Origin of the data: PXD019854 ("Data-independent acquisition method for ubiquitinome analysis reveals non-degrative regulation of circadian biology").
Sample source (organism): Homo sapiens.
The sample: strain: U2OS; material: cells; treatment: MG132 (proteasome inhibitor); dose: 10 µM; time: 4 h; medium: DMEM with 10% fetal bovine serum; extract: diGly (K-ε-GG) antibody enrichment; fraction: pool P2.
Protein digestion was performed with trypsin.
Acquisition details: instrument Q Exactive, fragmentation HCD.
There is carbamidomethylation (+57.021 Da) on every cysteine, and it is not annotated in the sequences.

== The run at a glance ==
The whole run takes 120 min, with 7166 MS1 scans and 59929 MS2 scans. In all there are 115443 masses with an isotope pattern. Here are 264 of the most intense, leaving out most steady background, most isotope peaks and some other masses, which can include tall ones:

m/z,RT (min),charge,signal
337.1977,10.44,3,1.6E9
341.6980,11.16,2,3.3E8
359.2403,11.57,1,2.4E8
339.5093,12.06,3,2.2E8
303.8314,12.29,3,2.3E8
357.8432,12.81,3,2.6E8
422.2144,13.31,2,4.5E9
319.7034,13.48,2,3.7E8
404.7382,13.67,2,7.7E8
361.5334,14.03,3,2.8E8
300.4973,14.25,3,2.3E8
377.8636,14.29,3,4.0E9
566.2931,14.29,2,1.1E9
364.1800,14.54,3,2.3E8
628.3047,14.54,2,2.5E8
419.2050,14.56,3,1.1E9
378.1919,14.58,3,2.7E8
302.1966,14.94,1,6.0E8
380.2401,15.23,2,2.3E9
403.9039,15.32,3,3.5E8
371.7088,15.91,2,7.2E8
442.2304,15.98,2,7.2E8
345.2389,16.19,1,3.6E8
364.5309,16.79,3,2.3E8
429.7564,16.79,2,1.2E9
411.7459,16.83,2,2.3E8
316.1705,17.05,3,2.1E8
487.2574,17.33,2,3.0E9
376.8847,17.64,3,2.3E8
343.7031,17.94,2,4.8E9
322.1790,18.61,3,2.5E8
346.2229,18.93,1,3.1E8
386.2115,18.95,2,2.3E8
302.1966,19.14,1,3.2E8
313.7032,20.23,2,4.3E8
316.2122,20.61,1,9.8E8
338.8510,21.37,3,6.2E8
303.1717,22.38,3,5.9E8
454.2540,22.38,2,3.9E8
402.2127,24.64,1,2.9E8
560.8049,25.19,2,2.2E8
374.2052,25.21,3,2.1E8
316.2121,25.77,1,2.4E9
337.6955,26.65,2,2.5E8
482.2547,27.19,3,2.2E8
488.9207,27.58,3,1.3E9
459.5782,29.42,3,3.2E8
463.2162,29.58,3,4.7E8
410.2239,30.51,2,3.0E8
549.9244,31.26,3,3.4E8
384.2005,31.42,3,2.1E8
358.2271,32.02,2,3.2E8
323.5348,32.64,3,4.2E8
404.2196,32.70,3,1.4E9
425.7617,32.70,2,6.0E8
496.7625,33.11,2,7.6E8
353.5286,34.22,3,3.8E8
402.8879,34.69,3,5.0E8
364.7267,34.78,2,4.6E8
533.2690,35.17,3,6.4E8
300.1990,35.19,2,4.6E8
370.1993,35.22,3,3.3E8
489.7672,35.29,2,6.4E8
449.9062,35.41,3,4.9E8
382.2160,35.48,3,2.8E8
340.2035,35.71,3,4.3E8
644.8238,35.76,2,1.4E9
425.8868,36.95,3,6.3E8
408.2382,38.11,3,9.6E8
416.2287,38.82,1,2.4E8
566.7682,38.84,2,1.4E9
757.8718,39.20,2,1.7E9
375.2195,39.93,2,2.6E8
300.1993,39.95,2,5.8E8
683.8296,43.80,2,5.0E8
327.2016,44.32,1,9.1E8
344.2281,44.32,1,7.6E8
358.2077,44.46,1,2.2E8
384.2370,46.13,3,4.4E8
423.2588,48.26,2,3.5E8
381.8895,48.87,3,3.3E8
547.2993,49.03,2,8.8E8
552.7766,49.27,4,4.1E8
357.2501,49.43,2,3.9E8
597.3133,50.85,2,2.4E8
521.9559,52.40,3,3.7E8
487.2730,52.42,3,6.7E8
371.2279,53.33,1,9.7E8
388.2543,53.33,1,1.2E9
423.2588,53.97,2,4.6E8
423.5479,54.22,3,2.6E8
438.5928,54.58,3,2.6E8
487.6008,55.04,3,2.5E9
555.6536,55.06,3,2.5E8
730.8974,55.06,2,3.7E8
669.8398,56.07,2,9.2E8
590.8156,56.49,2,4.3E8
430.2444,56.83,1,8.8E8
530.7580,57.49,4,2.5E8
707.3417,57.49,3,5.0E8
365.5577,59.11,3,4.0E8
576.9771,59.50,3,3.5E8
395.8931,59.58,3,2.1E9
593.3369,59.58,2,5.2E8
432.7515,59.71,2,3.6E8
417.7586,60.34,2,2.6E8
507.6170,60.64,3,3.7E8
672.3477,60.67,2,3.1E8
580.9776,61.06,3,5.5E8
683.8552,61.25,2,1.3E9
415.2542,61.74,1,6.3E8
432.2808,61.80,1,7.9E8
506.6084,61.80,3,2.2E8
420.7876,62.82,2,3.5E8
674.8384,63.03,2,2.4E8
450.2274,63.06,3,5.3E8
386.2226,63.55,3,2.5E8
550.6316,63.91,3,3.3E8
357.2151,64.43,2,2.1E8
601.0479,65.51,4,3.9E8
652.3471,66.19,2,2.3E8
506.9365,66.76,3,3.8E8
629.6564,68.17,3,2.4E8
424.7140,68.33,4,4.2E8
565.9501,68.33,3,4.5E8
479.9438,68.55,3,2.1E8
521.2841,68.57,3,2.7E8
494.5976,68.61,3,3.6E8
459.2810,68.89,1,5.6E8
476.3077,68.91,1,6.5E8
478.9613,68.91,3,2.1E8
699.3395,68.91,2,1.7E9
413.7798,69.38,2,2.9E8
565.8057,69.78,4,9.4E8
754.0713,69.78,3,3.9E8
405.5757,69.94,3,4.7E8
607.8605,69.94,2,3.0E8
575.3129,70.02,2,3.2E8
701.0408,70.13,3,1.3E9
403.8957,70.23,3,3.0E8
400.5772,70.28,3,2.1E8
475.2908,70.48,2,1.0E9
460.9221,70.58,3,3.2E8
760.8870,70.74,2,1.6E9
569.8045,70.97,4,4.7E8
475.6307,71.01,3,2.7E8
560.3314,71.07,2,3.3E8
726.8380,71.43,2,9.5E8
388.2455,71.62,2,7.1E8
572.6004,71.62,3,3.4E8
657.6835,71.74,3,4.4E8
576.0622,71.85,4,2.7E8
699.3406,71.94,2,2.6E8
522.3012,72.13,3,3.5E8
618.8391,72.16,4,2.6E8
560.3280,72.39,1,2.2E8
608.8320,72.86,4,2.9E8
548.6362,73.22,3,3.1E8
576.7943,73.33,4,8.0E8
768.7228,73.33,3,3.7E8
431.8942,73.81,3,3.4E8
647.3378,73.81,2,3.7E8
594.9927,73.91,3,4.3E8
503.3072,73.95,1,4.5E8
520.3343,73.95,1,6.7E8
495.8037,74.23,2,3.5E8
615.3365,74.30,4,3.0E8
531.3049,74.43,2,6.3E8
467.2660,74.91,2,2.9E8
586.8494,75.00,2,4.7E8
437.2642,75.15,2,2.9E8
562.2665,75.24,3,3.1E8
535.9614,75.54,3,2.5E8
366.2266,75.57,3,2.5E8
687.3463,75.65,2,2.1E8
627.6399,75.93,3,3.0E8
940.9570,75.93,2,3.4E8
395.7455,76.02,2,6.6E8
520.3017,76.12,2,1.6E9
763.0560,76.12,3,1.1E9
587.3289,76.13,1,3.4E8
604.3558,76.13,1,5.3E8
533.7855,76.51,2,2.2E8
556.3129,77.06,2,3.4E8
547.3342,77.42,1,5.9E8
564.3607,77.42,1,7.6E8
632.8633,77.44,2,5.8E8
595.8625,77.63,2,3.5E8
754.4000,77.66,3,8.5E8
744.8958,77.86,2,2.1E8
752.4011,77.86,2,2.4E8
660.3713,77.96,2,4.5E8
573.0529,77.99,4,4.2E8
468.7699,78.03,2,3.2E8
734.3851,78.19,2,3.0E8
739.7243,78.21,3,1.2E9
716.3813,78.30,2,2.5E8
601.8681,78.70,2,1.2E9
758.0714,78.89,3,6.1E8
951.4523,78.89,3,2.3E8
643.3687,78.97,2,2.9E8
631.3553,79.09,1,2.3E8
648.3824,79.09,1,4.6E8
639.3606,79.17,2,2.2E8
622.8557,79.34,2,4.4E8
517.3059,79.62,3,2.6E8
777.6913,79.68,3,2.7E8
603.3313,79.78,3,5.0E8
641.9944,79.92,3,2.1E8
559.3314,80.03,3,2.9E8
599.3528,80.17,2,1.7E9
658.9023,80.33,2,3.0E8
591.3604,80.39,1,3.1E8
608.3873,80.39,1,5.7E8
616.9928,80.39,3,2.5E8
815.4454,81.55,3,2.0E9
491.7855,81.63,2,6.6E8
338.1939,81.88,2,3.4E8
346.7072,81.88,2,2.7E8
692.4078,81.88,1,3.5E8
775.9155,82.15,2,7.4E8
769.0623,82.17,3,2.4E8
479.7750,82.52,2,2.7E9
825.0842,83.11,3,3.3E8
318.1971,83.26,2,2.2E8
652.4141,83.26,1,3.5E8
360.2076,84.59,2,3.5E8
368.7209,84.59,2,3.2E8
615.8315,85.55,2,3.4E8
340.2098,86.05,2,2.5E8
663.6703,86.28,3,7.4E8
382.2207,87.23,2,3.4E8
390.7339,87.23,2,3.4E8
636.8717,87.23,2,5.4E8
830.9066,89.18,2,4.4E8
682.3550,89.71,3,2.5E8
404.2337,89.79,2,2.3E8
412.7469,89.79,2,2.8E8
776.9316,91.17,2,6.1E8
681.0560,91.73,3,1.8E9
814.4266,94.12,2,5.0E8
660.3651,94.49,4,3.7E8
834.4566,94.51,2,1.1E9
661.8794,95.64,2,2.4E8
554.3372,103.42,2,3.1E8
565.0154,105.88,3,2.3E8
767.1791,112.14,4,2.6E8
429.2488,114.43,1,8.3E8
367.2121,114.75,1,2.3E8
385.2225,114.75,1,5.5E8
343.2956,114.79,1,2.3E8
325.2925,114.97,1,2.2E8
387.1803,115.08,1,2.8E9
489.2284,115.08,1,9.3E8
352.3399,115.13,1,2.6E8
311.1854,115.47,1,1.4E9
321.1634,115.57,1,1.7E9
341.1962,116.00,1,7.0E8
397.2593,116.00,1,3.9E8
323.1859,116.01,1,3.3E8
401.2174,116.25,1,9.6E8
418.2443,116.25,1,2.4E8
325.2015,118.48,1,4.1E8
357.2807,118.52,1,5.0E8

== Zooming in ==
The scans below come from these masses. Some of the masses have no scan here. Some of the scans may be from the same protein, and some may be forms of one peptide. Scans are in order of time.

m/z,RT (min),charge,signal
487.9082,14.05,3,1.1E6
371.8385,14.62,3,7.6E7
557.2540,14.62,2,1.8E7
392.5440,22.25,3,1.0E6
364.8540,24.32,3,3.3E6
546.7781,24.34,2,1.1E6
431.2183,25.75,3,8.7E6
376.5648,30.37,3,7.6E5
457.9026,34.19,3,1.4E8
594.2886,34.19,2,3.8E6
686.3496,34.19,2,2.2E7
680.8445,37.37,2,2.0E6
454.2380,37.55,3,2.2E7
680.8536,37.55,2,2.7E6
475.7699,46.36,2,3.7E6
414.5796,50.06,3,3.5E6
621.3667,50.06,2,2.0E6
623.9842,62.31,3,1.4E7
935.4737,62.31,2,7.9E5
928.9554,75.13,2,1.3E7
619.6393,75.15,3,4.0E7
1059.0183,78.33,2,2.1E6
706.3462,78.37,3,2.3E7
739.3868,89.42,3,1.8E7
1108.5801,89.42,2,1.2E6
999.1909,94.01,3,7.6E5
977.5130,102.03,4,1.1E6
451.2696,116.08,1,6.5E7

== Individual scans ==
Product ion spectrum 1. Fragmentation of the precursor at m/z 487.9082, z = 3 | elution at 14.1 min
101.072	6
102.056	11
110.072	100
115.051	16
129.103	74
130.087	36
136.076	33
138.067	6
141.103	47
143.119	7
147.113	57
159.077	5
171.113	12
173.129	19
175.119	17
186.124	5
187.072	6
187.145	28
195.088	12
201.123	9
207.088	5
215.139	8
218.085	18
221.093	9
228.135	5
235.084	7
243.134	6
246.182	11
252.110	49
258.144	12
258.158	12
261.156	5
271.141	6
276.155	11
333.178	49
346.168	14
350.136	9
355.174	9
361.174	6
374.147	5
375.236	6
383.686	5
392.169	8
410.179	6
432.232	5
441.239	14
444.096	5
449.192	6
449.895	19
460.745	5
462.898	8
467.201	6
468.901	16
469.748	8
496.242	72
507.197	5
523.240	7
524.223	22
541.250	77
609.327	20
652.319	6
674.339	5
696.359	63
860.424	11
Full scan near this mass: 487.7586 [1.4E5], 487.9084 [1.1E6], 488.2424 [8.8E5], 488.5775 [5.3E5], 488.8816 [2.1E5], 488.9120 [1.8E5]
Ions assigned:
- y1, 147.113
- y2, 276.155
- y3, 333.178
- y4, 496.242
- y5, 609.327
- y6, 696.359
- y7++, 469.748
- b2, 252.110
- b4, 410.179
- b5, 467.201
- b6, 524.223
- b7++, 383.686
- y1-H2O, 129.103
- y1-NH3, 130.087
- y2-H2O, 258.144
- y7-H2O++, 460.745
- b2-NH3, 235.084
- b4-H2O, 392.169
- b5-H2O, 449.192
- b6-NH3, 507.197
- int GG, 115.051
- int GT, 159.077
- int SI-CO, 173.129
- int GE, 187.072
- int SI, 201.123
- int YG, 221.093
- int YGE, 350.136
- E immonium, 102.056
- H immonium, 110.072
- Y immonium, 136.076
Peptide: HNGTGGK(+114.04)SIYGEK
How sure: secure
Other possibilities: nothing close
From: Peptidyl-prolyl cis-trans isomerase A (PPIA, P62937)

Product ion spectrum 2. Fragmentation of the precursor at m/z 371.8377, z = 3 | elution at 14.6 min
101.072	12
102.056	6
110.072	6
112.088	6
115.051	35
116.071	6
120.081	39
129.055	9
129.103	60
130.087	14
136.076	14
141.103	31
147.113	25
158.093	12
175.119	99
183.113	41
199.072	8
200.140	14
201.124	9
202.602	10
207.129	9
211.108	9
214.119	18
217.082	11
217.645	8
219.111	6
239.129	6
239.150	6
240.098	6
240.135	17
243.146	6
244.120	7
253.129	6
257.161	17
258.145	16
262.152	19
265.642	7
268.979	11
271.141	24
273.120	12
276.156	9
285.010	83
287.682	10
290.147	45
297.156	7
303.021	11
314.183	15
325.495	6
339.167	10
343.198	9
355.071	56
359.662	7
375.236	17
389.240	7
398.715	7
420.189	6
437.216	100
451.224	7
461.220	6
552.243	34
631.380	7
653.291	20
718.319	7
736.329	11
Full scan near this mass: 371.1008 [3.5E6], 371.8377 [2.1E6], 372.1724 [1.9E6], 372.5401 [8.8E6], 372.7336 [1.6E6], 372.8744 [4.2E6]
Ions assigned:
- y1, 175.119
- y2, 290.147
- y3, 437.216
- y3++, 219.111
- y4, 552.243
- y5, 653.291
- b2, 314.183
- b3, 461.220
- y1-NH3, 158.093
- y2-NH3, 273.120
- y3-NH3, 420.189
- y6-CH4SO, 736.329
- b2-NH3, 297.156
- R-NH3 immonium, 112.088
- F immonium, 120.081
Peptide: AK(+114.04)M(+15.99)TDFDR
How sure: secure
Other possibilities: nothing close
From: Large ribosomal subunit protein eL14 (RPL14, P50914)

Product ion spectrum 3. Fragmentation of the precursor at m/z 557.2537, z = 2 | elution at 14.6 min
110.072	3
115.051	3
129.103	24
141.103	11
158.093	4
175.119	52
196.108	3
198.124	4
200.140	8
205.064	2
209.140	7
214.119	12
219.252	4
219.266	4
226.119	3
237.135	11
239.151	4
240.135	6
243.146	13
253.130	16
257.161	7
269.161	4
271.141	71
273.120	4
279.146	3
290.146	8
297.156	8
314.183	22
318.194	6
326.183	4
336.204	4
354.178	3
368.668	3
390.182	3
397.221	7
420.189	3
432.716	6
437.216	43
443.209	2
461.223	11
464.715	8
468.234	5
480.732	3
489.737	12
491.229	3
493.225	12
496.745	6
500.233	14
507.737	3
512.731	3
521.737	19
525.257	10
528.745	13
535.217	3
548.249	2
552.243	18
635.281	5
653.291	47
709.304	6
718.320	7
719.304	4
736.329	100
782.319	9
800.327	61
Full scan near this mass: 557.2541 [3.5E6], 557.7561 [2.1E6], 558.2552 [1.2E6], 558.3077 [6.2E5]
The same neutral mass as scan 2, in a different charge state and at about the same time. Shared peaks include that scan's b2, b3, y1, y2, y3, y4 and y5.
Ions assigned:
- y1, 175.119
- y2, 290.146
- y3, 437.216
- y4, 552.243
- y5, 653.291
- y6, 800.327
- y7++, 521.737
- b2, 314.183
- b3, 461.223
- y1-NH3, 158.093
- y2-NH3, 273.120
- y3-NH3, 420.189
- y4-NH3, 535.217
- y5-H2O, 635.281
- y6-CH4SO, 736.329
- y6-H2O, 782.319
- y7-CH4SO++, 489.737
- y7-H2O++, 512.731
- b2-NH3, 297.156
- b3-CH4SO, 397.221
- b3-H2O, 443.209
- precursor-CH4SO++, 525.257
- precursor-H2O++, 548.249
- int K(+114.04)M(+15.99), 390.182
- int K(+114.04)M(+15.99)T, 491.229
Peptide: AK(+114.04)M(+15.99)TDFDR
How sure: secure
Other possibilities: nothing close
From: Large ribosomal subunit protein eL14 (RPL14, P50914)

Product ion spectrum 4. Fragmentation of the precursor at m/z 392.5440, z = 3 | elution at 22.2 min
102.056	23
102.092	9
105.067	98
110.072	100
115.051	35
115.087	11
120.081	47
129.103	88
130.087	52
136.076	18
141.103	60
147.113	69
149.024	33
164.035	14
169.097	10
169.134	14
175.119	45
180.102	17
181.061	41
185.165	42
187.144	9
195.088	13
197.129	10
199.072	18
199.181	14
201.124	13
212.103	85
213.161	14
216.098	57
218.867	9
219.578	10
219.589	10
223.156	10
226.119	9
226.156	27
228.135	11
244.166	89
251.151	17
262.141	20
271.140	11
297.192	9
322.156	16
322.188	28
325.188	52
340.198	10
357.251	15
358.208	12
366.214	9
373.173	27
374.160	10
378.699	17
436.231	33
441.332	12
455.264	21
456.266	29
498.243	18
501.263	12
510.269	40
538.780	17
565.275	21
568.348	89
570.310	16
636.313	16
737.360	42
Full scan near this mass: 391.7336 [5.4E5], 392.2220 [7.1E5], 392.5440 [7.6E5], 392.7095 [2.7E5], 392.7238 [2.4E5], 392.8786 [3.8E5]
Ions assigned:
- y1, 175.119
- y2, 322.188
- y3, 436.231
- y4, 565.275
- y5, 636.313
- y6, 737.360
- y8++, 538.780
- b2, 197.129
- b8++, 501.263
- a2, 169.134
- E immonium, 102.056
- F immonium, 120.081
Peptide: VPK(+114.04)TAENFR
How sure: secure
Other possibilities: nothing close
From: Peptidyl-prolyl cis-trans isomerase A (PPIA, P62937) (or a close relative)

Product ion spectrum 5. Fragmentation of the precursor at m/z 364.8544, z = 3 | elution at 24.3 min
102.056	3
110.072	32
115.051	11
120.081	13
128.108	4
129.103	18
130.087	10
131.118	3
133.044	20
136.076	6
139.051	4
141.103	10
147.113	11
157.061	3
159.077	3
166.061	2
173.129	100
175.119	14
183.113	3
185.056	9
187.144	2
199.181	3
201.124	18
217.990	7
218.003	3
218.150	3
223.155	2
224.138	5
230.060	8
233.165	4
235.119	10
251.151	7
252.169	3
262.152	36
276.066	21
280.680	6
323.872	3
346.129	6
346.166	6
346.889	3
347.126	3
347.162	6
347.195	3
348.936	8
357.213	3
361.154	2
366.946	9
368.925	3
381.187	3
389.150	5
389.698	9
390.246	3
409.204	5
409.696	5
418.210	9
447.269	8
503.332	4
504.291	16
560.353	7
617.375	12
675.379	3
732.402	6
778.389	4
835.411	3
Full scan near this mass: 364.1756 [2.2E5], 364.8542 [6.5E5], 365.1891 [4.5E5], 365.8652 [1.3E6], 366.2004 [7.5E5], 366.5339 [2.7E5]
Ions assigned:
- y1, 175.119
- y2, 262.152
- y3, 504.291
- y4, 617.375
- y5, 732.402
- b2, 201.124
- b3, 361.154
- b2-H2O, 183.113
- a2, 173.129
- int LCD, 389.150
- C(cam) immonium, 133.044
Peptide: SLCDLK(+114.04)SR
How sure: secure
Other possibilities: nothing close
From: Hydroxymethylglutaryl-CoA synthase, cytoplasmic (HMGCS1, Q01581)

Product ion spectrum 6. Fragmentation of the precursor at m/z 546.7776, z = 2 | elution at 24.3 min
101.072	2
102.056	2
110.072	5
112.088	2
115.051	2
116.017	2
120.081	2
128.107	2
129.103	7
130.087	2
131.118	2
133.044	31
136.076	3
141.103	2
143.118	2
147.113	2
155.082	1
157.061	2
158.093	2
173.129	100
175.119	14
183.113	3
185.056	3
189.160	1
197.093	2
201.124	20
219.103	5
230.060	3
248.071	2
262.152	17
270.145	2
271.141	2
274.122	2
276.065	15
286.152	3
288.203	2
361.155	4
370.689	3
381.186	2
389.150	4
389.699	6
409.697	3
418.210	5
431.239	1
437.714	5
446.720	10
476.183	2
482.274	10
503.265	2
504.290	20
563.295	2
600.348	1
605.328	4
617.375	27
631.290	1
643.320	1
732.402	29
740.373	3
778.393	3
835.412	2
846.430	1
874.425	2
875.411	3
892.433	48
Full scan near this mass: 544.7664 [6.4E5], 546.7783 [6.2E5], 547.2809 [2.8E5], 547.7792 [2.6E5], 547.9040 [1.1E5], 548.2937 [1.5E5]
The same neutral mass as scan 5, at another charge and at about the same time. Recurring here: that scan's b2, b3, y1, y2, y3, y4 and y5.
Ions assigned:
- y1, 175.119
- y2, 262.152
- y3, 504.290
- y4, 617.375
- y5, 732.402
- y6, 892.433
- y6++, 446.720
- y7++, 503.265
- b2, 201.124
- b3, 361.155
- b4, 476.183
- y1-NH3, 158.093
- y4-NH3, 600.348
- y6-H2O, 874.425
- y6-NH3, 875.411
- y6-H2O++, 437.714
- b2-H2O, 183.113
- a2, 173.129
- int CD-CO, 248.071
- int LC, 274.122
- int CD, 276.065
- int LCD, 389.150
- int CDLK(+114.04), 631.290
- R-NH3 immonium, 112.088
- C(cam) immonium, 133.044
Peptide: SLCDLK(+114.04)SR
How sure: secure
Other possibilities: nothing close
From: Hydroxymethylglutaryl-CoA synthase, cytoplasmic (HMGCS1, Q01581)

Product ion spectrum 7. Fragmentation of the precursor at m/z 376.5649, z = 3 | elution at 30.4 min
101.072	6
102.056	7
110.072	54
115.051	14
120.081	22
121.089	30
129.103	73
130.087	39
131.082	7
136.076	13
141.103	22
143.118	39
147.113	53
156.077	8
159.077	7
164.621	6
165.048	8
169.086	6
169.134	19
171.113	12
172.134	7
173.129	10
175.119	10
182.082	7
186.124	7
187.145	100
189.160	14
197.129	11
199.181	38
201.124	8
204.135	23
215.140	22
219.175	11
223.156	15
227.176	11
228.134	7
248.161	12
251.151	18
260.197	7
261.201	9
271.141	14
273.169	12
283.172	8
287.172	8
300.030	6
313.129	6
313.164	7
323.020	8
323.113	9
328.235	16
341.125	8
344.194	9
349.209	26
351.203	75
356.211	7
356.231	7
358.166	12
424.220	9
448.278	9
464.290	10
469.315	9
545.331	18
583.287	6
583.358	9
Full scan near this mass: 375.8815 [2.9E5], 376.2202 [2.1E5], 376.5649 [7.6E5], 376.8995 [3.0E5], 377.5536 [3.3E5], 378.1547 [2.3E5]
Ions assigned:
- y1, 147.113
- y2, 248.161
- y3, 349.209
- y4, 448.278
- y5, 545.331
- y5++, 273.169
- b2, 356.231
- b3, 469.315
- b4, 583.358
- y1-H2O, 129.103
- y1-NH3, 130.087
- a2, 328.235
Peptide: K(+114.04)ILNPVTTK
How sure: secure
Other possibilities: nothing close
From: RNA exonuclease 5 (REXO5, Q96IC2)

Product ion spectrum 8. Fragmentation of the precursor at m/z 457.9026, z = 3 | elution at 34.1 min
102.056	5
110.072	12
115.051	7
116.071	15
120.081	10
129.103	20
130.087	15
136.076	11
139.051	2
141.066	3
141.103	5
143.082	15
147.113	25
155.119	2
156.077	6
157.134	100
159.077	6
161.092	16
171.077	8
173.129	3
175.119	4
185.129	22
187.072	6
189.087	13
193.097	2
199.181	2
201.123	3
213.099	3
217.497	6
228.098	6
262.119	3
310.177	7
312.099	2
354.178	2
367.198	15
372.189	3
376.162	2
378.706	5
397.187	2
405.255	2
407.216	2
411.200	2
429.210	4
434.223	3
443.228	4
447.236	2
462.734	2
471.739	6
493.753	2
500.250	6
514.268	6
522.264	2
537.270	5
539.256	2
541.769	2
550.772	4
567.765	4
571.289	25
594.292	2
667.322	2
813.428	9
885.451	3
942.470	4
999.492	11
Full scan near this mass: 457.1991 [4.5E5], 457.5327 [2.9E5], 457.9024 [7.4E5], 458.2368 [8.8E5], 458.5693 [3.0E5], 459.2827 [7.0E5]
Ions assigned:
- y1, 147.113
- y2, 310.177
- y3, 367.198
- y4, 514.268
- y5, 571.289
- y6, 813.428
- y6++, 407.216
- y7, 942.470
- y7++, 471.739
- y8, 999.492
- y8++, 500.250
- y9++, 550.772
- y10++, 594.292
- y11+++, 434.223
- b2, 185.129
- y1-H2O, 129.103
- y1-NH3, 130.087
- y7-H2O++, 462.734
- y9-H2O++, 541.769
- a2, 157.134
- int TG-H2O, 141.066
- int TG, 159.077
- int ST-CO, 161.092
- int ST-H2O, 171.077
- int LS-CO, 173.129
- int GE, 187.072
- int ST, 189.087
- int LS, 201.123
- int GFG, 262.119
- int EK(+114.04)-H2O, 354.178
- int EK(+114.04), 372.189
- int GEK(+114.04)-H2O, 411.200
- int GEK(+114.04), 429.210
- int K(+114.04)GF, 447.236
- E immonium, 102.056
- F immonium, 120.081
- Y immonium, 136.076
Peptide: ALSTGEK(+114.04)GFGYK
How sure: secure
Other possibilities: nothing close
From: Peptidyl-prolyl cis-trans isomerase A (PPIA, P62937)

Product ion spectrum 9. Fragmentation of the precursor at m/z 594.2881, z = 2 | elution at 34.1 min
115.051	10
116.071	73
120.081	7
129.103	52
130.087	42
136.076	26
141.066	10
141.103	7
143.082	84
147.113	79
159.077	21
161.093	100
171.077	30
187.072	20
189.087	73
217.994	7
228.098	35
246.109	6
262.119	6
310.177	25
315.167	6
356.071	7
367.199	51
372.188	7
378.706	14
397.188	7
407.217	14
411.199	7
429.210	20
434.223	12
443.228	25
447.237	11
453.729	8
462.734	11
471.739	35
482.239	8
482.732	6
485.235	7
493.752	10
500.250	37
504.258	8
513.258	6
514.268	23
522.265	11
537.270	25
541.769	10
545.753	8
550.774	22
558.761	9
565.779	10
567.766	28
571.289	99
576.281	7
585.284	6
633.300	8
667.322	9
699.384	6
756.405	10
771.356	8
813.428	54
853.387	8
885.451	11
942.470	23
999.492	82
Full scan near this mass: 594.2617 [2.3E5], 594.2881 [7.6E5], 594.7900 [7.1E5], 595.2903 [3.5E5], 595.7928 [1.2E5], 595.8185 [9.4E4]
Against scan 8, the neutral mass is about 184.12 Da lighter. The two peak together, so the shorter may have broken off the longer in the ion source. The peaks in common include that scan's y5, y6, y6++, y7, y7++, y8, y8++ and y9++.
Ions assigned:
- y1, 147.113
- y2, 310.177
- y3, 367.199
- y4, 514.268
- y5, 571.289
- y6, 813.428
- y6++, 407.217
- y7, 942.470
- y7++, 471.739
- y8, 999.492
- y8++, 500.250
- y9++, 550.774
- b2, 189.087
- b3, 246.109
- b7++, 411.199
- y1-H2O, 129.103
- y1-NH3, 130.087
- y7-H2O++, 462.734
- y9-H2O++, 541.769
- b2-H2O, 171.077
- b3-H2O, 228.098
- a2, 161.093
- precursor-H2O++, 585.284
- int TG-H2O, 141.066
- int TG, 159.077
- int GE, 187.072
- int GFG, 262.119
- int EK(+114.04), 372.188
- int GEK(+114.04), 429.210
- int K(+114.04)GF, 447.237
- int K(+114.04)GFG, 504.258
- int EK(+114.04)GF, 576.281
- F immonium, 120.081
- Y immonium, 136.076
Peptide: STGEK(+114.04)GFGYK
How sure: secure
Other possibilities: nothing close
From: Peptidyl-prolyl cis-trans isomerase A (PPIA, P62937)

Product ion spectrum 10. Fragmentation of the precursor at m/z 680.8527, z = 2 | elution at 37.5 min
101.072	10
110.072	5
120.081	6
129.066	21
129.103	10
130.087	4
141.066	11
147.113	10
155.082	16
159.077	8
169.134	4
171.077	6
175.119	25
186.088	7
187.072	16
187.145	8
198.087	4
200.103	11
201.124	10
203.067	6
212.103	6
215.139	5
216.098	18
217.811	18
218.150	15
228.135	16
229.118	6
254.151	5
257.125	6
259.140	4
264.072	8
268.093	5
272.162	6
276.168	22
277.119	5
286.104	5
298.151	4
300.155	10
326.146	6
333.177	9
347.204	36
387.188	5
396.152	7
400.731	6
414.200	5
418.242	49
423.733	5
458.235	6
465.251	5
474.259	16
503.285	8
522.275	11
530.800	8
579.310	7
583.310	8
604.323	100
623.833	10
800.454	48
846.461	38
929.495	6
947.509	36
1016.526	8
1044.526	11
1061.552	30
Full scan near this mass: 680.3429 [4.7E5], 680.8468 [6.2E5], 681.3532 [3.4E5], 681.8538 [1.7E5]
Ions assigned:
- y1, 175.119
- y2, 276.168
- y3, 347.204
- y4, 418.242
- y5, 604.323
- y6, 846.461
- y6++, 423.733
- y7, 947.509
- y7++, 474.259
- y8, 1061.552
- b2, 187.072
- b3, 300.155
- b4, 414.200
- y2-NH3, 259.140
- y7-H2O, 929.495
- y7-H2O++, 465.251
- y8-NH3, 1044.526
- y8-H2O++, 522.275
- y9-NH3++, 579.310
- a2, 159.077
- a3, 272.162
- int NT-H2O, 198.087
- int DI-CO, 201.124
- int NT, 216.098
- int IN, 228.135
- int DI, 229.118
- int NTK(+114.04), 458.235
Peptide: ADINTK(+114.04)WAATR
How sure: secure
Other possibilities: nothing close
From: Large ribosomal subunit protein eL14 (RPL14, P50914)

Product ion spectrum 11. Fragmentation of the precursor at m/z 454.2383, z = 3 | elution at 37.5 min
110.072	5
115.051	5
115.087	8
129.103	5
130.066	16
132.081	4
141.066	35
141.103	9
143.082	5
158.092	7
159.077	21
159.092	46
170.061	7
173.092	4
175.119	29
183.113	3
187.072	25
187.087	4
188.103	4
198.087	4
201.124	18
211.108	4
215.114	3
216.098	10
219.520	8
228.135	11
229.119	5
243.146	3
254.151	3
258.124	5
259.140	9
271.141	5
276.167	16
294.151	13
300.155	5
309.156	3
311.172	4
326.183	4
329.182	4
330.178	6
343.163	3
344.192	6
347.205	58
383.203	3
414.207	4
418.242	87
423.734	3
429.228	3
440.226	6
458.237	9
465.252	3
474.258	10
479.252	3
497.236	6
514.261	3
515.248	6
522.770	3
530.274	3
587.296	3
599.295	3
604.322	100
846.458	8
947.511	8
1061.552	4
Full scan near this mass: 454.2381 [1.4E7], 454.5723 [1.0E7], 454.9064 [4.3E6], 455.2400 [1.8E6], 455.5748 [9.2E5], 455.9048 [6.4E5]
Same neutral mass as scan 10, at another charge and at about the same time. Shared peaks include that scan's y3, y4, y5, y6, y6++, y7, y7++ and y8.
Ions assigned:
- y1, 175.119
- y2, 276.167
- y3, 347.205
- y4, 418.242
- y5, 604.322
- y6, 846.458
- y6++, 423.734
- y7, 947.511
- y7++, 474.258
- y8, 1061.552
- b2, 187.072
- b3, 300.155
- b5, 515.248
- y1-NH3, 158.092
- y2-NH3, 259.140
- y3-NH3, 330.178
- y5-NH3, 587.296
- y5-NH3++, 294.151
- y7-H2O++, 465.252
- y8-NH3++, 522.770
- b5-H2O, 497.236
- a2, 159.077
- int AA-CO, 115.087
- int AA, 143.082
- int AT, 173.092
- int NT-CO, 188.103
- int NT-H2O, 198.087
- int DI-CO, 201.124
- int NT, 216.098
- int IN, 228.135
- int DI, 229.119
- int WA, 258.124
- int INT-H2O, 311.172
- int TK(+114.04)-H2O, 326.183
- int INT, 329.182
- int DIN, 343.163
- int TK(+114.04), 344.192
- int K(+114.04)W, 429.228
- int NTK(+114.04)-H2O, 440.226
- int NTK(+114.04), 458.237
- int TK(+114.04)W, 530.274
- W immonium, 159.092
Peptide: ADINTK(+114.04)WAATR
How sure: secure
Other possibilities: nothing close
From: Large ribosomal subunit protein eL14 (RPL14, P50914)

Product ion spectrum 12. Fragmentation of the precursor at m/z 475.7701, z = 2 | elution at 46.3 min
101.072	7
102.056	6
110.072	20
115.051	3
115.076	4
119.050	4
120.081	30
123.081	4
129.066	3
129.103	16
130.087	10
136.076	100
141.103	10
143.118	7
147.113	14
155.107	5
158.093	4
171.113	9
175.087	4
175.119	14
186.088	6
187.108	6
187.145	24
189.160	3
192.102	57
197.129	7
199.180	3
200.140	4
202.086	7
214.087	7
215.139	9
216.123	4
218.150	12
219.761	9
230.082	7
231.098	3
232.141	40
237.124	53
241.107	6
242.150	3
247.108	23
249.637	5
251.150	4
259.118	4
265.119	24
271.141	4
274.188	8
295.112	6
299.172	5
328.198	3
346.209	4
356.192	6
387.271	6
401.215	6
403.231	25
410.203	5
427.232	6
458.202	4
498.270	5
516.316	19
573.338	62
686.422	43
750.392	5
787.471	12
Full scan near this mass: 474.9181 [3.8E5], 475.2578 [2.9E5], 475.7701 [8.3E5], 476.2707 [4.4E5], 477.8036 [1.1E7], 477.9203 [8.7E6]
Ions assigned:
- y1, 147.113
- y2, 218.150
- y3, 346.209
- y4, 403.231
- y5, 516.316
- y6, 573.338
- y7, 686.422
- y8, 787.471
- b2, 265.119
- y1-H2O, 129.103
- y1-NH3, 130.087
- y2-H2O, 200.140
- y3-H2O, 328.198
- b2-H2O, 247.108
- a2, 237.124
- int IG-CO, 143.118
- int GQ-CO, 158.093
- int IG, 171.113
- int GQ, 186.088
- int TI-CO, 187.145
- int TI-H2O, 197.129
- int TI, 215.139
- int LGQ, 299.172
- int GLGQ, 356.192
- Q immonium, 101.072
- Y immonium, 136.076
Peptide: YTIGLGQAK
How sure: secure
Other possibilities: nothing close
From: Hydroxymethylglutaryl-CoA synthase, cytoplasmic (HMGCS1, Q01581)

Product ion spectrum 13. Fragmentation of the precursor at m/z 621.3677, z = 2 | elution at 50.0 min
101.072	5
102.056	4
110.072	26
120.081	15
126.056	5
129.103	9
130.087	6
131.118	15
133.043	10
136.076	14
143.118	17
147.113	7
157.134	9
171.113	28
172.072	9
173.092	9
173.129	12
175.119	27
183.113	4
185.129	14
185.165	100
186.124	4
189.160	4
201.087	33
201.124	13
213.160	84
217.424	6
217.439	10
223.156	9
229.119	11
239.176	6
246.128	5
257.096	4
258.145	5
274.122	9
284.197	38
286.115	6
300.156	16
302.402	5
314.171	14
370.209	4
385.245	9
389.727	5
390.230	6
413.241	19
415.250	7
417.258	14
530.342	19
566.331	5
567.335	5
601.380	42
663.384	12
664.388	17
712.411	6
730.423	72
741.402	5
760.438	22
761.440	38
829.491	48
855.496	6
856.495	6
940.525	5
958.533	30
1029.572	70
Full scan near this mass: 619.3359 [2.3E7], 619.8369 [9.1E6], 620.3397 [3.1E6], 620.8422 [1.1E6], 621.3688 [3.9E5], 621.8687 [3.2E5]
Ions assigned:
- y1, 175.119
- y2, 417.258
- y3, 530.342
- y4, 601.380
- y5, 730.423
- y6, 829.491
- y6++, 415.250
- y7, 958.533
- y8, 1029.572
- b2, 213.160
- b3, 284.197
- b4, 413.241
- y5-H2O, 712.411
- y7-H2O, 940.525
- a2, 185.165
- a4, 385.245
- int LA-CO, 157.134
- int AE-CO, 173.092
- int LA, 185.129
- int AE, 201.087
- int EV-CO, 201.124
- int EV, 229.119
- int AEV, 300.156
- int LAE, 314.171
- E immonium, 102.056
Peptide: VLAEVEALK(+114.04)R
How sure: secure
Other possibilities: nothing close
From: Prolyl hydroxylase EGLN2 (EGLN2, Q96KS0)

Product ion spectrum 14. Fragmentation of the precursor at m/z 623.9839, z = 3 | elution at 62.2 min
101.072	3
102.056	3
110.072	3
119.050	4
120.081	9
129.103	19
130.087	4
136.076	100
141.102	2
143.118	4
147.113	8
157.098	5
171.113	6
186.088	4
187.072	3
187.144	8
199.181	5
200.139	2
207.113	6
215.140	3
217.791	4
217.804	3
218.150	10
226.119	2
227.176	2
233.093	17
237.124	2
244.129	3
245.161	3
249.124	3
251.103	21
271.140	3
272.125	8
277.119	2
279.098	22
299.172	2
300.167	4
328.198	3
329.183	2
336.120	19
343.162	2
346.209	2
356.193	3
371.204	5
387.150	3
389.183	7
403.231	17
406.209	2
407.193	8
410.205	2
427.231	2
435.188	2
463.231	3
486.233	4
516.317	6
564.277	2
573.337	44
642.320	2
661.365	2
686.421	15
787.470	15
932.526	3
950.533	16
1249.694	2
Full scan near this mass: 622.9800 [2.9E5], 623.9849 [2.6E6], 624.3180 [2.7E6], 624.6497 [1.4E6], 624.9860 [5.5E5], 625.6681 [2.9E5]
Compared with scan 12, this peptide measures about 919.40 Da heavier. Recurring here: scan 12's y1, y2, y3, y4, y5, y6, y7 and y8.
Ions assigned:
- y1, 147.113
- y2, 218.150
- y3, 346.209
- y4, 403.231
- y5, 516.317
- y6, 573.337
- y7, 686.421
- y8, 787.470
- y9, 950.533
- y11, 1249.694
- b2, 279.098
- b3, 336.120
- b4, 435.188
- y1-H2O, 129.103
- y1-NH3, 130.087
- y2-H2O, 200.139
- y3-H2O, 328.198
- y3-NH3, 329.183
- y9-H2O, 932.526
- a2, 251.103
- a4, 407.193
- int IG-CO, 143.118
- int GV, 157.098
- int IG, 171.113
- int GQ, 186.088
- int DA, 187.072
- int TI-CO, 187.144
- int TI, 215.140
- int DGV, 272.125
- int LGQ, 299.172
- int GK(+114.04), 300.167
- int GVDA, 343.162
- int GLGQ, 356.193
- int AGK(+114.04), 371.204
- int DGVD, 387.150
- int K(+114.04)Y, 406.209
- int GK(+114.04)Y, 463.231
- int DAGK(+114.04), 486.233
- int GK(+114.04)YT, 564.277
- Q immonium, 101.072
- Y immonium, 136.076
Peptide: YDGVDAGK(+114.04)YTIGLGQAK
How sure: secure
Other possibilities: nothing close
From: Hydroxymethylglutaryl-CoA synthase, cytoplasmic (HMGCS1, Q01581)

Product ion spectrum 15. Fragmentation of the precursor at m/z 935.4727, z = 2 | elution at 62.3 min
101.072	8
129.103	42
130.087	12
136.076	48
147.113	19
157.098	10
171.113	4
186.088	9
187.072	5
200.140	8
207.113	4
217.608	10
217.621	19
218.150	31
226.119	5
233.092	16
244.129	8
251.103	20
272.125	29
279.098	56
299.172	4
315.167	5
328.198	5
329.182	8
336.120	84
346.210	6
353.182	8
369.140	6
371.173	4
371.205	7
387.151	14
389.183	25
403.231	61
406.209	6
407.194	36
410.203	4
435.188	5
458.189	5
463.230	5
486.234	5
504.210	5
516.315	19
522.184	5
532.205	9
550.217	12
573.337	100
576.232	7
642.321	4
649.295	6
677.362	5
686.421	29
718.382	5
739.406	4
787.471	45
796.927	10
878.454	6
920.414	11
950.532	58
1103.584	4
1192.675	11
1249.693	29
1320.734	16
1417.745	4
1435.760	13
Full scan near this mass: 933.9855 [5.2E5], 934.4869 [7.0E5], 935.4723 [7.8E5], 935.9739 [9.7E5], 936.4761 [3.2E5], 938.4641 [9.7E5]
The same neutral mass as scan 14, in a different charge state and at about the same time. Recurring here: that scan's y3, y4, y5, y6, y7, y8, y9 and y11.
Ions assigned:
- y1, 147.113
- y2, 218.150
- y3, 346.210
- y4, 403.231
- y5, 516.315
- y6, 573.337
- y7, 686.421
- y8, 787.471
- y9, 950.532
- y10, 1192.675
- y11, 1249.693
- y12, 1320.734
- y13, 1435.760
- y13++, 718.382
- b2, 279.098
- b3, 336.120
- b4, 435.188
- b5, 550.217
- b8, 920.414
- y1-H2O, 129.103
- y1-NH3, 130.087
- y2-H2O, 200.140
- y3-H2O, 328.198
- y3-NH3, 329.182
- y13-H2O, 1417.745
- b5-H2O, 532.205
- a2, 251.103
- a4, 407.194
- int GV, 157.098
- int IG, 171.113
- int GQ, 186.088
- int DA, 187.072
- int DGV, 272.125
- int LGQ, 299.172
- int AGK(+114.04), 371.205
- int DGVD, 387.151
- int K(+114.04)Y, 406.209
- int GK(+114.04)Y, 463.230
- int DAGK(+114.04), 486.234
- Q immonium, 101.072
- Y immonium, 136.076
Peptide: YDGVDAGK(+114.04)YTIGLGQAK
How sure: secure
Other possibilities: nothing close
From: Hydroxymethylglutaryl-CoA synthase, cytoplasmic (HMGCS1, Q01581)

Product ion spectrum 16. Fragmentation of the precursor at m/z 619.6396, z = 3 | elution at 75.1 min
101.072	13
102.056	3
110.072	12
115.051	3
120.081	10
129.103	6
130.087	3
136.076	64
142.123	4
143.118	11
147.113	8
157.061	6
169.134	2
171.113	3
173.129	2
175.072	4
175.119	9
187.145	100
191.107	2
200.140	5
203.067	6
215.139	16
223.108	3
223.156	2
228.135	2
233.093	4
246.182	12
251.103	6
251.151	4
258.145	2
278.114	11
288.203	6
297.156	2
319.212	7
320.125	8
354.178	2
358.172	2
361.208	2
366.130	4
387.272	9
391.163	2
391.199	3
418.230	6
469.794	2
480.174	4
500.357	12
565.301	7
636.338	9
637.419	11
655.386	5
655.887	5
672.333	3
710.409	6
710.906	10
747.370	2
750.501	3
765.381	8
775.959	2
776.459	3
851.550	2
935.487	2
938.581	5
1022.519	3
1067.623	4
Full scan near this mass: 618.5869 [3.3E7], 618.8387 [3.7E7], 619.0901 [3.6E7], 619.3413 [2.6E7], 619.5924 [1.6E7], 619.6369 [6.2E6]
Ions assigned:
- y1, 147.113
- y2, 246.182
- y3, 361.208
- y4, 418.230
- y5, 565.301
- y6, 636.338
- y7, 765.381
- y9, 935.487
- y10, 1022.519
- b2, 358.172
- b5, 672.333
- y1-H2O, 129.103
- y1-NH3, 130.087
- y7-H2O, 747.370
- int SGL, 258.145
- int FGD, 320.125
- int AFGD, 391.163
- E immonium, 102.056
- F immonium, 120.081
- Y immonium, 136.076
Peptide: DK(+114.04)NSIYSGLEAFGDVK
How sure: secure
Other possibilities: nothing close
From: Hydroxymethylglutaryl-CoA synthase, cytoplasmic (HMGCS1, Q01581)

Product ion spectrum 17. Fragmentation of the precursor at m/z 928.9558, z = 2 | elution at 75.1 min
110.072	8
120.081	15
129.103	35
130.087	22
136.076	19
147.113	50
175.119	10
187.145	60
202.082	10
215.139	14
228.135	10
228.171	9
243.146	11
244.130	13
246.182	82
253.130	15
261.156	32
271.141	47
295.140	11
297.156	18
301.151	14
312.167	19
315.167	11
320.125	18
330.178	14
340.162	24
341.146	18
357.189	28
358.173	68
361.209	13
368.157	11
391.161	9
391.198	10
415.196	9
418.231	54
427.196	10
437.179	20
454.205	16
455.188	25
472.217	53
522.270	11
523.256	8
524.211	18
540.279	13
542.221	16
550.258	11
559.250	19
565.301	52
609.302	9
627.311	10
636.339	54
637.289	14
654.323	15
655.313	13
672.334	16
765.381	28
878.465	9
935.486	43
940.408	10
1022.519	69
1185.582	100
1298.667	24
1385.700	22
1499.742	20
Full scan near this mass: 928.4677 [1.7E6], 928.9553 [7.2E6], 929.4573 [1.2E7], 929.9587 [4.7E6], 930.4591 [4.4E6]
Same neutral mass as scan 16, at another charge and at about the same time. The peaks in common include scan 16's y2, y3, y4, y5, y6, y7, y9 and y10.
Ions assigned:
- y1, 147.113
- y2, 246.182
- y3, 361.209
- y4, 418.231
- y5, 565.301
- y6, 636.339
- y7, 765.381
- y8, 878.465
- y9, 935.486
- y10, 1022.519
- y11, 1185.582
- y12, 1298.667
- y13, 1385.700
- y14, 1499.742
- b2, 358.173
- b3, 472.217
- b4, 559.250
- b5, 672.334
- y1-H2O, 129.103
- y1-NH3, 130.087
- y2-H2O, 228.171
- b2-H2O, 340.162
- b2-NH3, 341.146
- b3-H2O, 454.205
- b3-NH3, 455.188
- b4-NH3, 542.221
- b5-H2O, 654.323
- b5-NH3, 655.313
- a2, 330.178
- int NS, 202.082
- int NSI-H2O, 297.156
- int NSI, 315.167
- int FGD, 320.125
- int K(+114.04)N, 357.189
- int AFGD, 391.161
- F immonium, 120.081
- Y immonium, 136.076
Peptide: DK(+114.04)NSIYSGLEAFGDVK
How sure: secure
Other possibilities: nothing close
From: Hydroxymethylglutaryl-CoA synthase, cytoplasmic (HMGCS1, Q01581)

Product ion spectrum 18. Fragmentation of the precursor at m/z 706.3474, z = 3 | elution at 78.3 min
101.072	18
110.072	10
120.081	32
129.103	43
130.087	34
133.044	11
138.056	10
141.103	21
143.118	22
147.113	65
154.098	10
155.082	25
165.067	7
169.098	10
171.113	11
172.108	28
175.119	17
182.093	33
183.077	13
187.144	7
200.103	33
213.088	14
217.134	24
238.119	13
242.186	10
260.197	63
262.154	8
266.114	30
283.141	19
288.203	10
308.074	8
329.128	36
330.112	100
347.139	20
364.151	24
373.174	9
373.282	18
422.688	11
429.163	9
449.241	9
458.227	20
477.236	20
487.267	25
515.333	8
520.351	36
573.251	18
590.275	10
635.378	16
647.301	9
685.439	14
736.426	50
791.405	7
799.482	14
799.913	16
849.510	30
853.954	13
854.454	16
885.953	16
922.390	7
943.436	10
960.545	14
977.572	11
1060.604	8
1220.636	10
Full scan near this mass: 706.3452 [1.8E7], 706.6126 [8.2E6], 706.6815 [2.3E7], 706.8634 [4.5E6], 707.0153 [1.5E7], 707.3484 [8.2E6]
Ions assigned:
- y1, 147.113
- y2, 260.197
- y3, 373.282
- y3++, 187.144
- y4, 520.351
- y5, 635.378
- y6, 736.426
- y7, 849.510
- y8, 977.572
- y13++, 885.953
- b2, 200.103
- b3, 347.139
- y1-H2O, 129.103
- y1-NH3, 130.087
- y2-H2O, 242.186
- y8-NH3, 960.545
- y9-CH4SO, 1060.604
- y10-CH4SO, 1220.636
- y13-CH4SO++, 853.954
- b2-H2O, 182.093
- b2-NH3, 183.077
- b3-CH4SO, 283.141
- b3-H2O, 329.128
- b3-NH3, 330.112
- b5-H2O, 573.251
- a1, 101.072
- a2, 172.108
- int CM(+15.99), 308.074
- int TDF, 364.151
- int QLTD, 458.227
- int LTDF, 477.236
- int PFK(+114.04), 487.267
- int PFK(+114.04)C, 647.301
- int PFK(+114.04)CM(+15.99)Q, 922.390
- F immonium, 120.081
- C(cam) immonium, 133.044
- y13-CH4SO++ isotope, 854.454
Peptide: QAM(+15.99)PFK(+114.04)CM(+15.99)QLTDFILK
How sure: secure
Other possibilities: nothing close
From: Large ribosomal subunit protein eL14 (RPL14, P50914)

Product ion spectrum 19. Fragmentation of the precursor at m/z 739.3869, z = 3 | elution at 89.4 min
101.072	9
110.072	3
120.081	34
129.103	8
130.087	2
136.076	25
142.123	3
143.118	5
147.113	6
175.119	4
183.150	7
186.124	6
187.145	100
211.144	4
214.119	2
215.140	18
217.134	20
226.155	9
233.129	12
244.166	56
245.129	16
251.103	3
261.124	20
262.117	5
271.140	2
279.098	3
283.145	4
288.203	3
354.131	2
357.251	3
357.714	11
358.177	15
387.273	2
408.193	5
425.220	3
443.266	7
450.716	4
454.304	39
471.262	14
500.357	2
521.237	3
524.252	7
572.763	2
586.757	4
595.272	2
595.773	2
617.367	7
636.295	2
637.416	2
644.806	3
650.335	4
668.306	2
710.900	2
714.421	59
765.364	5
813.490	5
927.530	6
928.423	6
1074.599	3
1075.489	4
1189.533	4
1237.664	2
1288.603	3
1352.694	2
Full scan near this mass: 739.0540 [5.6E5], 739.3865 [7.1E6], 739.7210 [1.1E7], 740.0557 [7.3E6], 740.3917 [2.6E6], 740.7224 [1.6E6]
Ions assigned:
- y1, 147.113
- y2, 244.166
- y3, 357.251
- y4, 454.304
- y5, 617.367
- y6, 714.421
- y6++, 357.714
- y7, 813.490
- y8, 927.530
- y9, 1074.599
- y10, 1237.664
- y11, 1352.694
- b2, 215.140
- y1-H2O, 129.103
- y1-NH3, 130.087
- y2-H2O, 226.155
- a2, 187.145
- int LP-CO, 183.150
- int NV-CO, 186.124
- int LP, 211.144
- int NV, 214.119
- int PF-CO, 217.134
- int PY-CO, 233.129
- int PF, 245.129
- int DY-CO, 251.103
- int PY, 261.124
- int FN, 262.117
- int DY, 279.098
- int PYP, 358.177
- int PFY, 408.193
- int PYPL, 471.262
- int YK(+114.04)D, 521.237
- int YFNV, 524.252
- int PFYK(+114.04), 650.335
- int FYK(+114.04)D, 668.306
- int PFYK(+114.04)D, 765.364
- int PFYK(+114.04)DY, 928.423
- F immonium, 120.081
- Y immonium, 136.076
Peptide: TLPFYK(+114.04)DYFNVPYPLPK
How sure: secure
Other possibilities: nothing close
From: Puromycin-sensitive aminopeptidase (NPEPPS, P55786) (or a close relative)

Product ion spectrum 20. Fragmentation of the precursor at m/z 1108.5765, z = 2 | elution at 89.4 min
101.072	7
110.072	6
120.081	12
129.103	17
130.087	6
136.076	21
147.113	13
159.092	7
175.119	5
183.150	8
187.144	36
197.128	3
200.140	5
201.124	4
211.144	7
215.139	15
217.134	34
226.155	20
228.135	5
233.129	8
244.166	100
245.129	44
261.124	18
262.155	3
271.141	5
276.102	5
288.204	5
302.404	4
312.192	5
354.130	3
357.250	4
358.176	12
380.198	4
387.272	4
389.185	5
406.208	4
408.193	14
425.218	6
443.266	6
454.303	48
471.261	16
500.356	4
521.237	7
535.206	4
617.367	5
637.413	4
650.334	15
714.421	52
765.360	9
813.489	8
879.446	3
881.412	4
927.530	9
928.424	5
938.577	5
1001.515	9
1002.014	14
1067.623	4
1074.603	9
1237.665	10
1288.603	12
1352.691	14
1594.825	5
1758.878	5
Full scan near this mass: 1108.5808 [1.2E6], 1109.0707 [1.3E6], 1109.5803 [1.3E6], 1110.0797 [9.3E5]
Same neutral mass as scan 19, in a different charge state and at about the same time. Recurring here: that scan's y4, y5, y6, y7, y8, y9, y10 and y11.
Ions assigned:
- y1, 147.113
- y2, 244.166
- y3, 357.250
- y4, 454.303
- y5, 617.367
- y6, 714.421
- y7, 813.489
- y8, 927.530
- y9, 1074.603
- y10, 1237.665
- y11, 1352.691
- y12, 1594.825
- y13++, 879.446
- y15++, 1001.515
- b2, 215.139
- b3, 312.192
- y1-H2O, 129.103
- y1-NH3, 130.087
- y2-H2O, 226.155
- b2-H2O, 197.128
- a2, 187.144
- int LP-CO, 183.150
- int LP, 211.144
- int PF-CO, 217.134
- int PY-CO, 233.129
- int PF, 245.129
- int PY, 261.124
- int PYP, 358.176
- int YK(+114.04), 406.208
- int PFY, 408.193
- int PYPL, 471.261
- int YK(+114.04)D, 521.237
- int PFYK(+114.04), 650.334
- int PFYK(+114.04)D, 765.360
- int PFYK(+114.04)DY, 928.424
- F immonium, 120.081
- Y immonium, 136.076
- y15++ isotope, 1002.014
Peptide: TLPFYK(+114.04)DYFNVPYPLPK
How sure: secure
Other possibilities: nothing close
From: Puromycin-sensitive aminopeptidase (NPEPPS, P55786) (or a close relative)

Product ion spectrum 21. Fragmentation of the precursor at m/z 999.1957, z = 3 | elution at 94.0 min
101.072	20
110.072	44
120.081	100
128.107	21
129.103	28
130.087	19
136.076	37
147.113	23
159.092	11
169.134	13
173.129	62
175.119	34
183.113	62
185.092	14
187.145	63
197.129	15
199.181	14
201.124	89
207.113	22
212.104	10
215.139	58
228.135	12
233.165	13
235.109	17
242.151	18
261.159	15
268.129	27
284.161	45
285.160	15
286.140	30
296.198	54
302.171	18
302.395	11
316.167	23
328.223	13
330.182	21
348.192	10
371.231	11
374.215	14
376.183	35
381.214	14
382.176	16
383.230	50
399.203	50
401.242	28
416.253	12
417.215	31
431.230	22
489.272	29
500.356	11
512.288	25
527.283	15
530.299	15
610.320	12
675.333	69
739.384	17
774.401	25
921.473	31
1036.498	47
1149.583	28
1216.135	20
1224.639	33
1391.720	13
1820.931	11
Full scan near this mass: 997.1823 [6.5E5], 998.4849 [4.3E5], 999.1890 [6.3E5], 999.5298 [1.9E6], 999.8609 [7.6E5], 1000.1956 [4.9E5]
Ions assigned:
- y1, 147.113
- y3, 376.183
- y4, 489.272
- y6, 675.333
- y7, 774.401
- y8, 921.473
- y9, 1036.498
- y10, 1149.583
- y11, 1391.720
- y16, 1820.931
- y22++, 1224.639
- b2, 201.124
- b4, 401.242
- y1-H2O, 129.103
- y1-NH3, 130.087
- y22-NH3++, 1216.135
- b2-H2O, 183.113
- b3-H2O, 296.198
- b4-H2O, 383.230
- b5-H2O, 530.299
- a2, 173.129
- int PS, 185.092
- int TL-CO, 187.145
- int TL-H2O, 197.129
- int SF-CO, 207.113
- int TL, 215.139
- int LN, 228.135
- int SF, 235.109
- int LQ, 242.151
- int PST-H2O, 268.129
- int TLS-H2O, 284.161
- int PST, 286.140
- int TLS, 302.171
- int LSF-H2O, 330.182
- int LSF, 348.192
- int PSTLQ, 527.283
- Q immonium, 101.072
- F immonium, 120.081
Peptide: VTLSFPSTLQTGTGTLK(+114.04)IDFVGELNDK
How sure: secure
Other possibilities: nothing close
From: Puromycin-sensitive aminopeptidase (NPEPPS, P55786) (or a close relative)

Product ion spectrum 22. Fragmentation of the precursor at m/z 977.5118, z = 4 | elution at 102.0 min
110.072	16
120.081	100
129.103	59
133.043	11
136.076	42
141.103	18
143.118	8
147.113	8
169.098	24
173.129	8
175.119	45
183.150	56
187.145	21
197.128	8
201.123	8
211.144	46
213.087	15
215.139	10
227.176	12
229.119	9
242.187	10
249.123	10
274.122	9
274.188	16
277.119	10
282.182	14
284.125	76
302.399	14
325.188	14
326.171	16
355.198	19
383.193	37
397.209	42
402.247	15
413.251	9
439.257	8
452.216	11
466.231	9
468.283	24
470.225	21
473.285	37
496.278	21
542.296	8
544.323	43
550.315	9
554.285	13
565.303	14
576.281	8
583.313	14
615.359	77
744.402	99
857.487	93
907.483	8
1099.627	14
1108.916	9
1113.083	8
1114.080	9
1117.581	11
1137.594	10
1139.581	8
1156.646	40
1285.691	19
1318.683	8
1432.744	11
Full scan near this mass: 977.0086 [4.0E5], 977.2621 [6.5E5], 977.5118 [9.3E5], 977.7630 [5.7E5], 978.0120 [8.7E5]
Ions assigned:
- y1, 175.119
- y2, 274.188
- y3, 402.247
- y4, 473.285
- y5, 544.323
- y6, 615.359
- y7, 744.402
- y8, 857.487
- y9, 1099.627
- y9++, 550.315
- y10, 1156.646
- y11, 1285.691
- y19++, 1117.581
- b2, 211.144
- b3, 282.182
- b4, 397.209
- b5, 496.278
- b6, 583.313
- b9, 907.483
- b20++, 1113.083
- b6-H2O, 565.303
- b11-H2O, 1139.581
- a2, 183.150
- a5, 468.283
- int PA-CO, 141.103
- int PA, 169.098
- int SL-CO, 173.129
- int SL, 201.123
- int PD, 213.087
- int LL, 227.176
- int DL, 229.119
- int LK, 242.187
- int FT, 249.123
- int LC, 274.122
- int FE, 277.119
- int PAD, 284.125
- int PIN, 325.188
- int PDL, 326.171
- int PADV, 383.193
- int GK(+114.04)L, 413.251
- int PDLL, 439.257
- int PADVS, 470.225
- int EGK(+114.04)L, 542.296
- int PDLLD, 554.285
- int FEGK(+114.04), 576.281
- F immonium, 120.081
- C(cam) immonium, 133.043
- Y immonium, 136.076
Peptide: LPADVSPINYSLCLKPDLLDFTFEGK(+114.04)LEAAAQVR at M+2
How sure: secure
Other possibilities: nothing close
From: Puromycin-sensitive aminopeptidase (NPEPPS, P55786)

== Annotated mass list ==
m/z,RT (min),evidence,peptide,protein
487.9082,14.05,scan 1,HNGTGGK(+114.04)SIYGEK,PPIA
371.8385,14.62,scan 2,AK(+114.04)M(+15.99)TDFDR,RPL14
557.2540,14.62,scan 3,AK(+114.04)M(+15.99)TDFDR,RPL14
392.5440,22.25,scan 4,VPK(+114.04)TAENFR,PPIA (or a close relative)
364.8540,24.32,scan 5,SLCDLK(+114.04)SR,HMGCS1
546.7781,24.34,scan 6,SLCDLK(+114.04)SR,HMGCS1
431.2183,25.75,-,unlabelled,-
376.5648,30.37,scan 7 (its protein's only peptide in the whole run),K(+114.04)ILNPVTTK,REXO5 (rests on one peptide)
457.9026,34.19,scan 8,ALSTGEK(+114.04)GFGYK,PPIA
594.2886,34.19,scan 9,STGEK(+114.04)GFGYK,PPIA
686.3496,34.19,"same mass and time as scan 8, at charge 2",ALSTGEK(+114.04)GFGYK,PPIA
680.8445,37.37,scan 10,ADINTK(+114.04)WAATR,RPL14
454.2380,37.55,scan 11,ADINTK(+114.04)WAATR,RPL14
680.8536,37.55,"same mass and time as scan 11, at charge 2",ADINTK(+114.04)WAATR,RPL14
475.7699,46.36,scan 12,YTIGLGQAK,HMGCS1
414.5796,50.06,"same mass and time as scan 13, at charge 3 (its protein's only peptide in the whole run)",VLAEVEALK(+114.04)R,EGLN2 (rests on one peptide)
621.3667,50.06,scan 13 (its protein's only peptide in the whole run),VLAEVEALK(+114.04)R,EGLN2 (rests on one peptide)
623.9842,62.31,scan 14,YDGVDAGK(+114.04)YTIGLGQAK,HMGCS1
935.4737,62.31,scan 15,YDGVDAGK(+114.04)YTIGLGQAK,HMGCS1
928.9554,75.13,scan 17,DK(+114.04)NSIYSGLEAFGDVK,HMGCS1
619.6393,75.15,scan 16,DK(+114.04)NSIYSGLEAFGDVK,HMGCS1
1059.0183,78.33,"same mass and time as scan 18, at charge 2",QAM(+15.99)PFK(+114.04)CM(+15.99)QLTDFILK,RPL14
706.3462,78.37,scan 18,QAM(+15.99)PFK(+114.04)CM(+15.99)QLTDFILK,RPL14
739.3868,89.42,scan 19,TLPFYK(+114.04)DYFNVPYPLPK,NPEPPS (or a close relative)
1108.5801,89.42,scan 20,TLPFYK(+114.04)DYFNVPYPLPK,NPEPPS (or a close relative)
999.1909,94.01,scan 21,VTLSFPSTLQTGTGTLK(+114.04)IDFVGELNDK,NPEPPS (or a close relative)
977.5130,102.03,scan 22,LPADVSPINYSLCLKPDLLDFTFEGK(+114.04)LEAAAQVR at M+2,NPEPPS
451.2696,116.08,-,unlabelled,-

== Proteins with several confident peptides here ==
- Scans 1, 4, 8 and 9: 4 peptides of Peptidyl-prolyl cis-trans isomerase A (PPIA, P62937). These scans cover residues 29-49 and 70-82 of its 165 residues. 1 of the peptides could also come from a close relative.
- Scans 2, 3, 10, 11 and 18: 3 peptides of Large ribosomal subunit protein eL14 (RPL14, P50914). These scans cover residues 48-63, 80-90 and 102-109 of its 215 residues.
- Scans 5, 6, 12, 14, 15, 16 and 17: 4 peptides of Hydroxymethylglutaryl-CoA synthase, cytoplasmic (HMGCS1, Q01581). These scans cover residues 39-55, 290-305 and 404-411 of its 520 residues.
- Scans 19, 20, 21 and 22: 3 peptides of Puromycin-sensitive aminopeptidase (NPEPPS, P55786). These scans cover residues 54-87, 129-155 and 288-304 of its 919 residues. 2 of the peptides could also come from a close relative.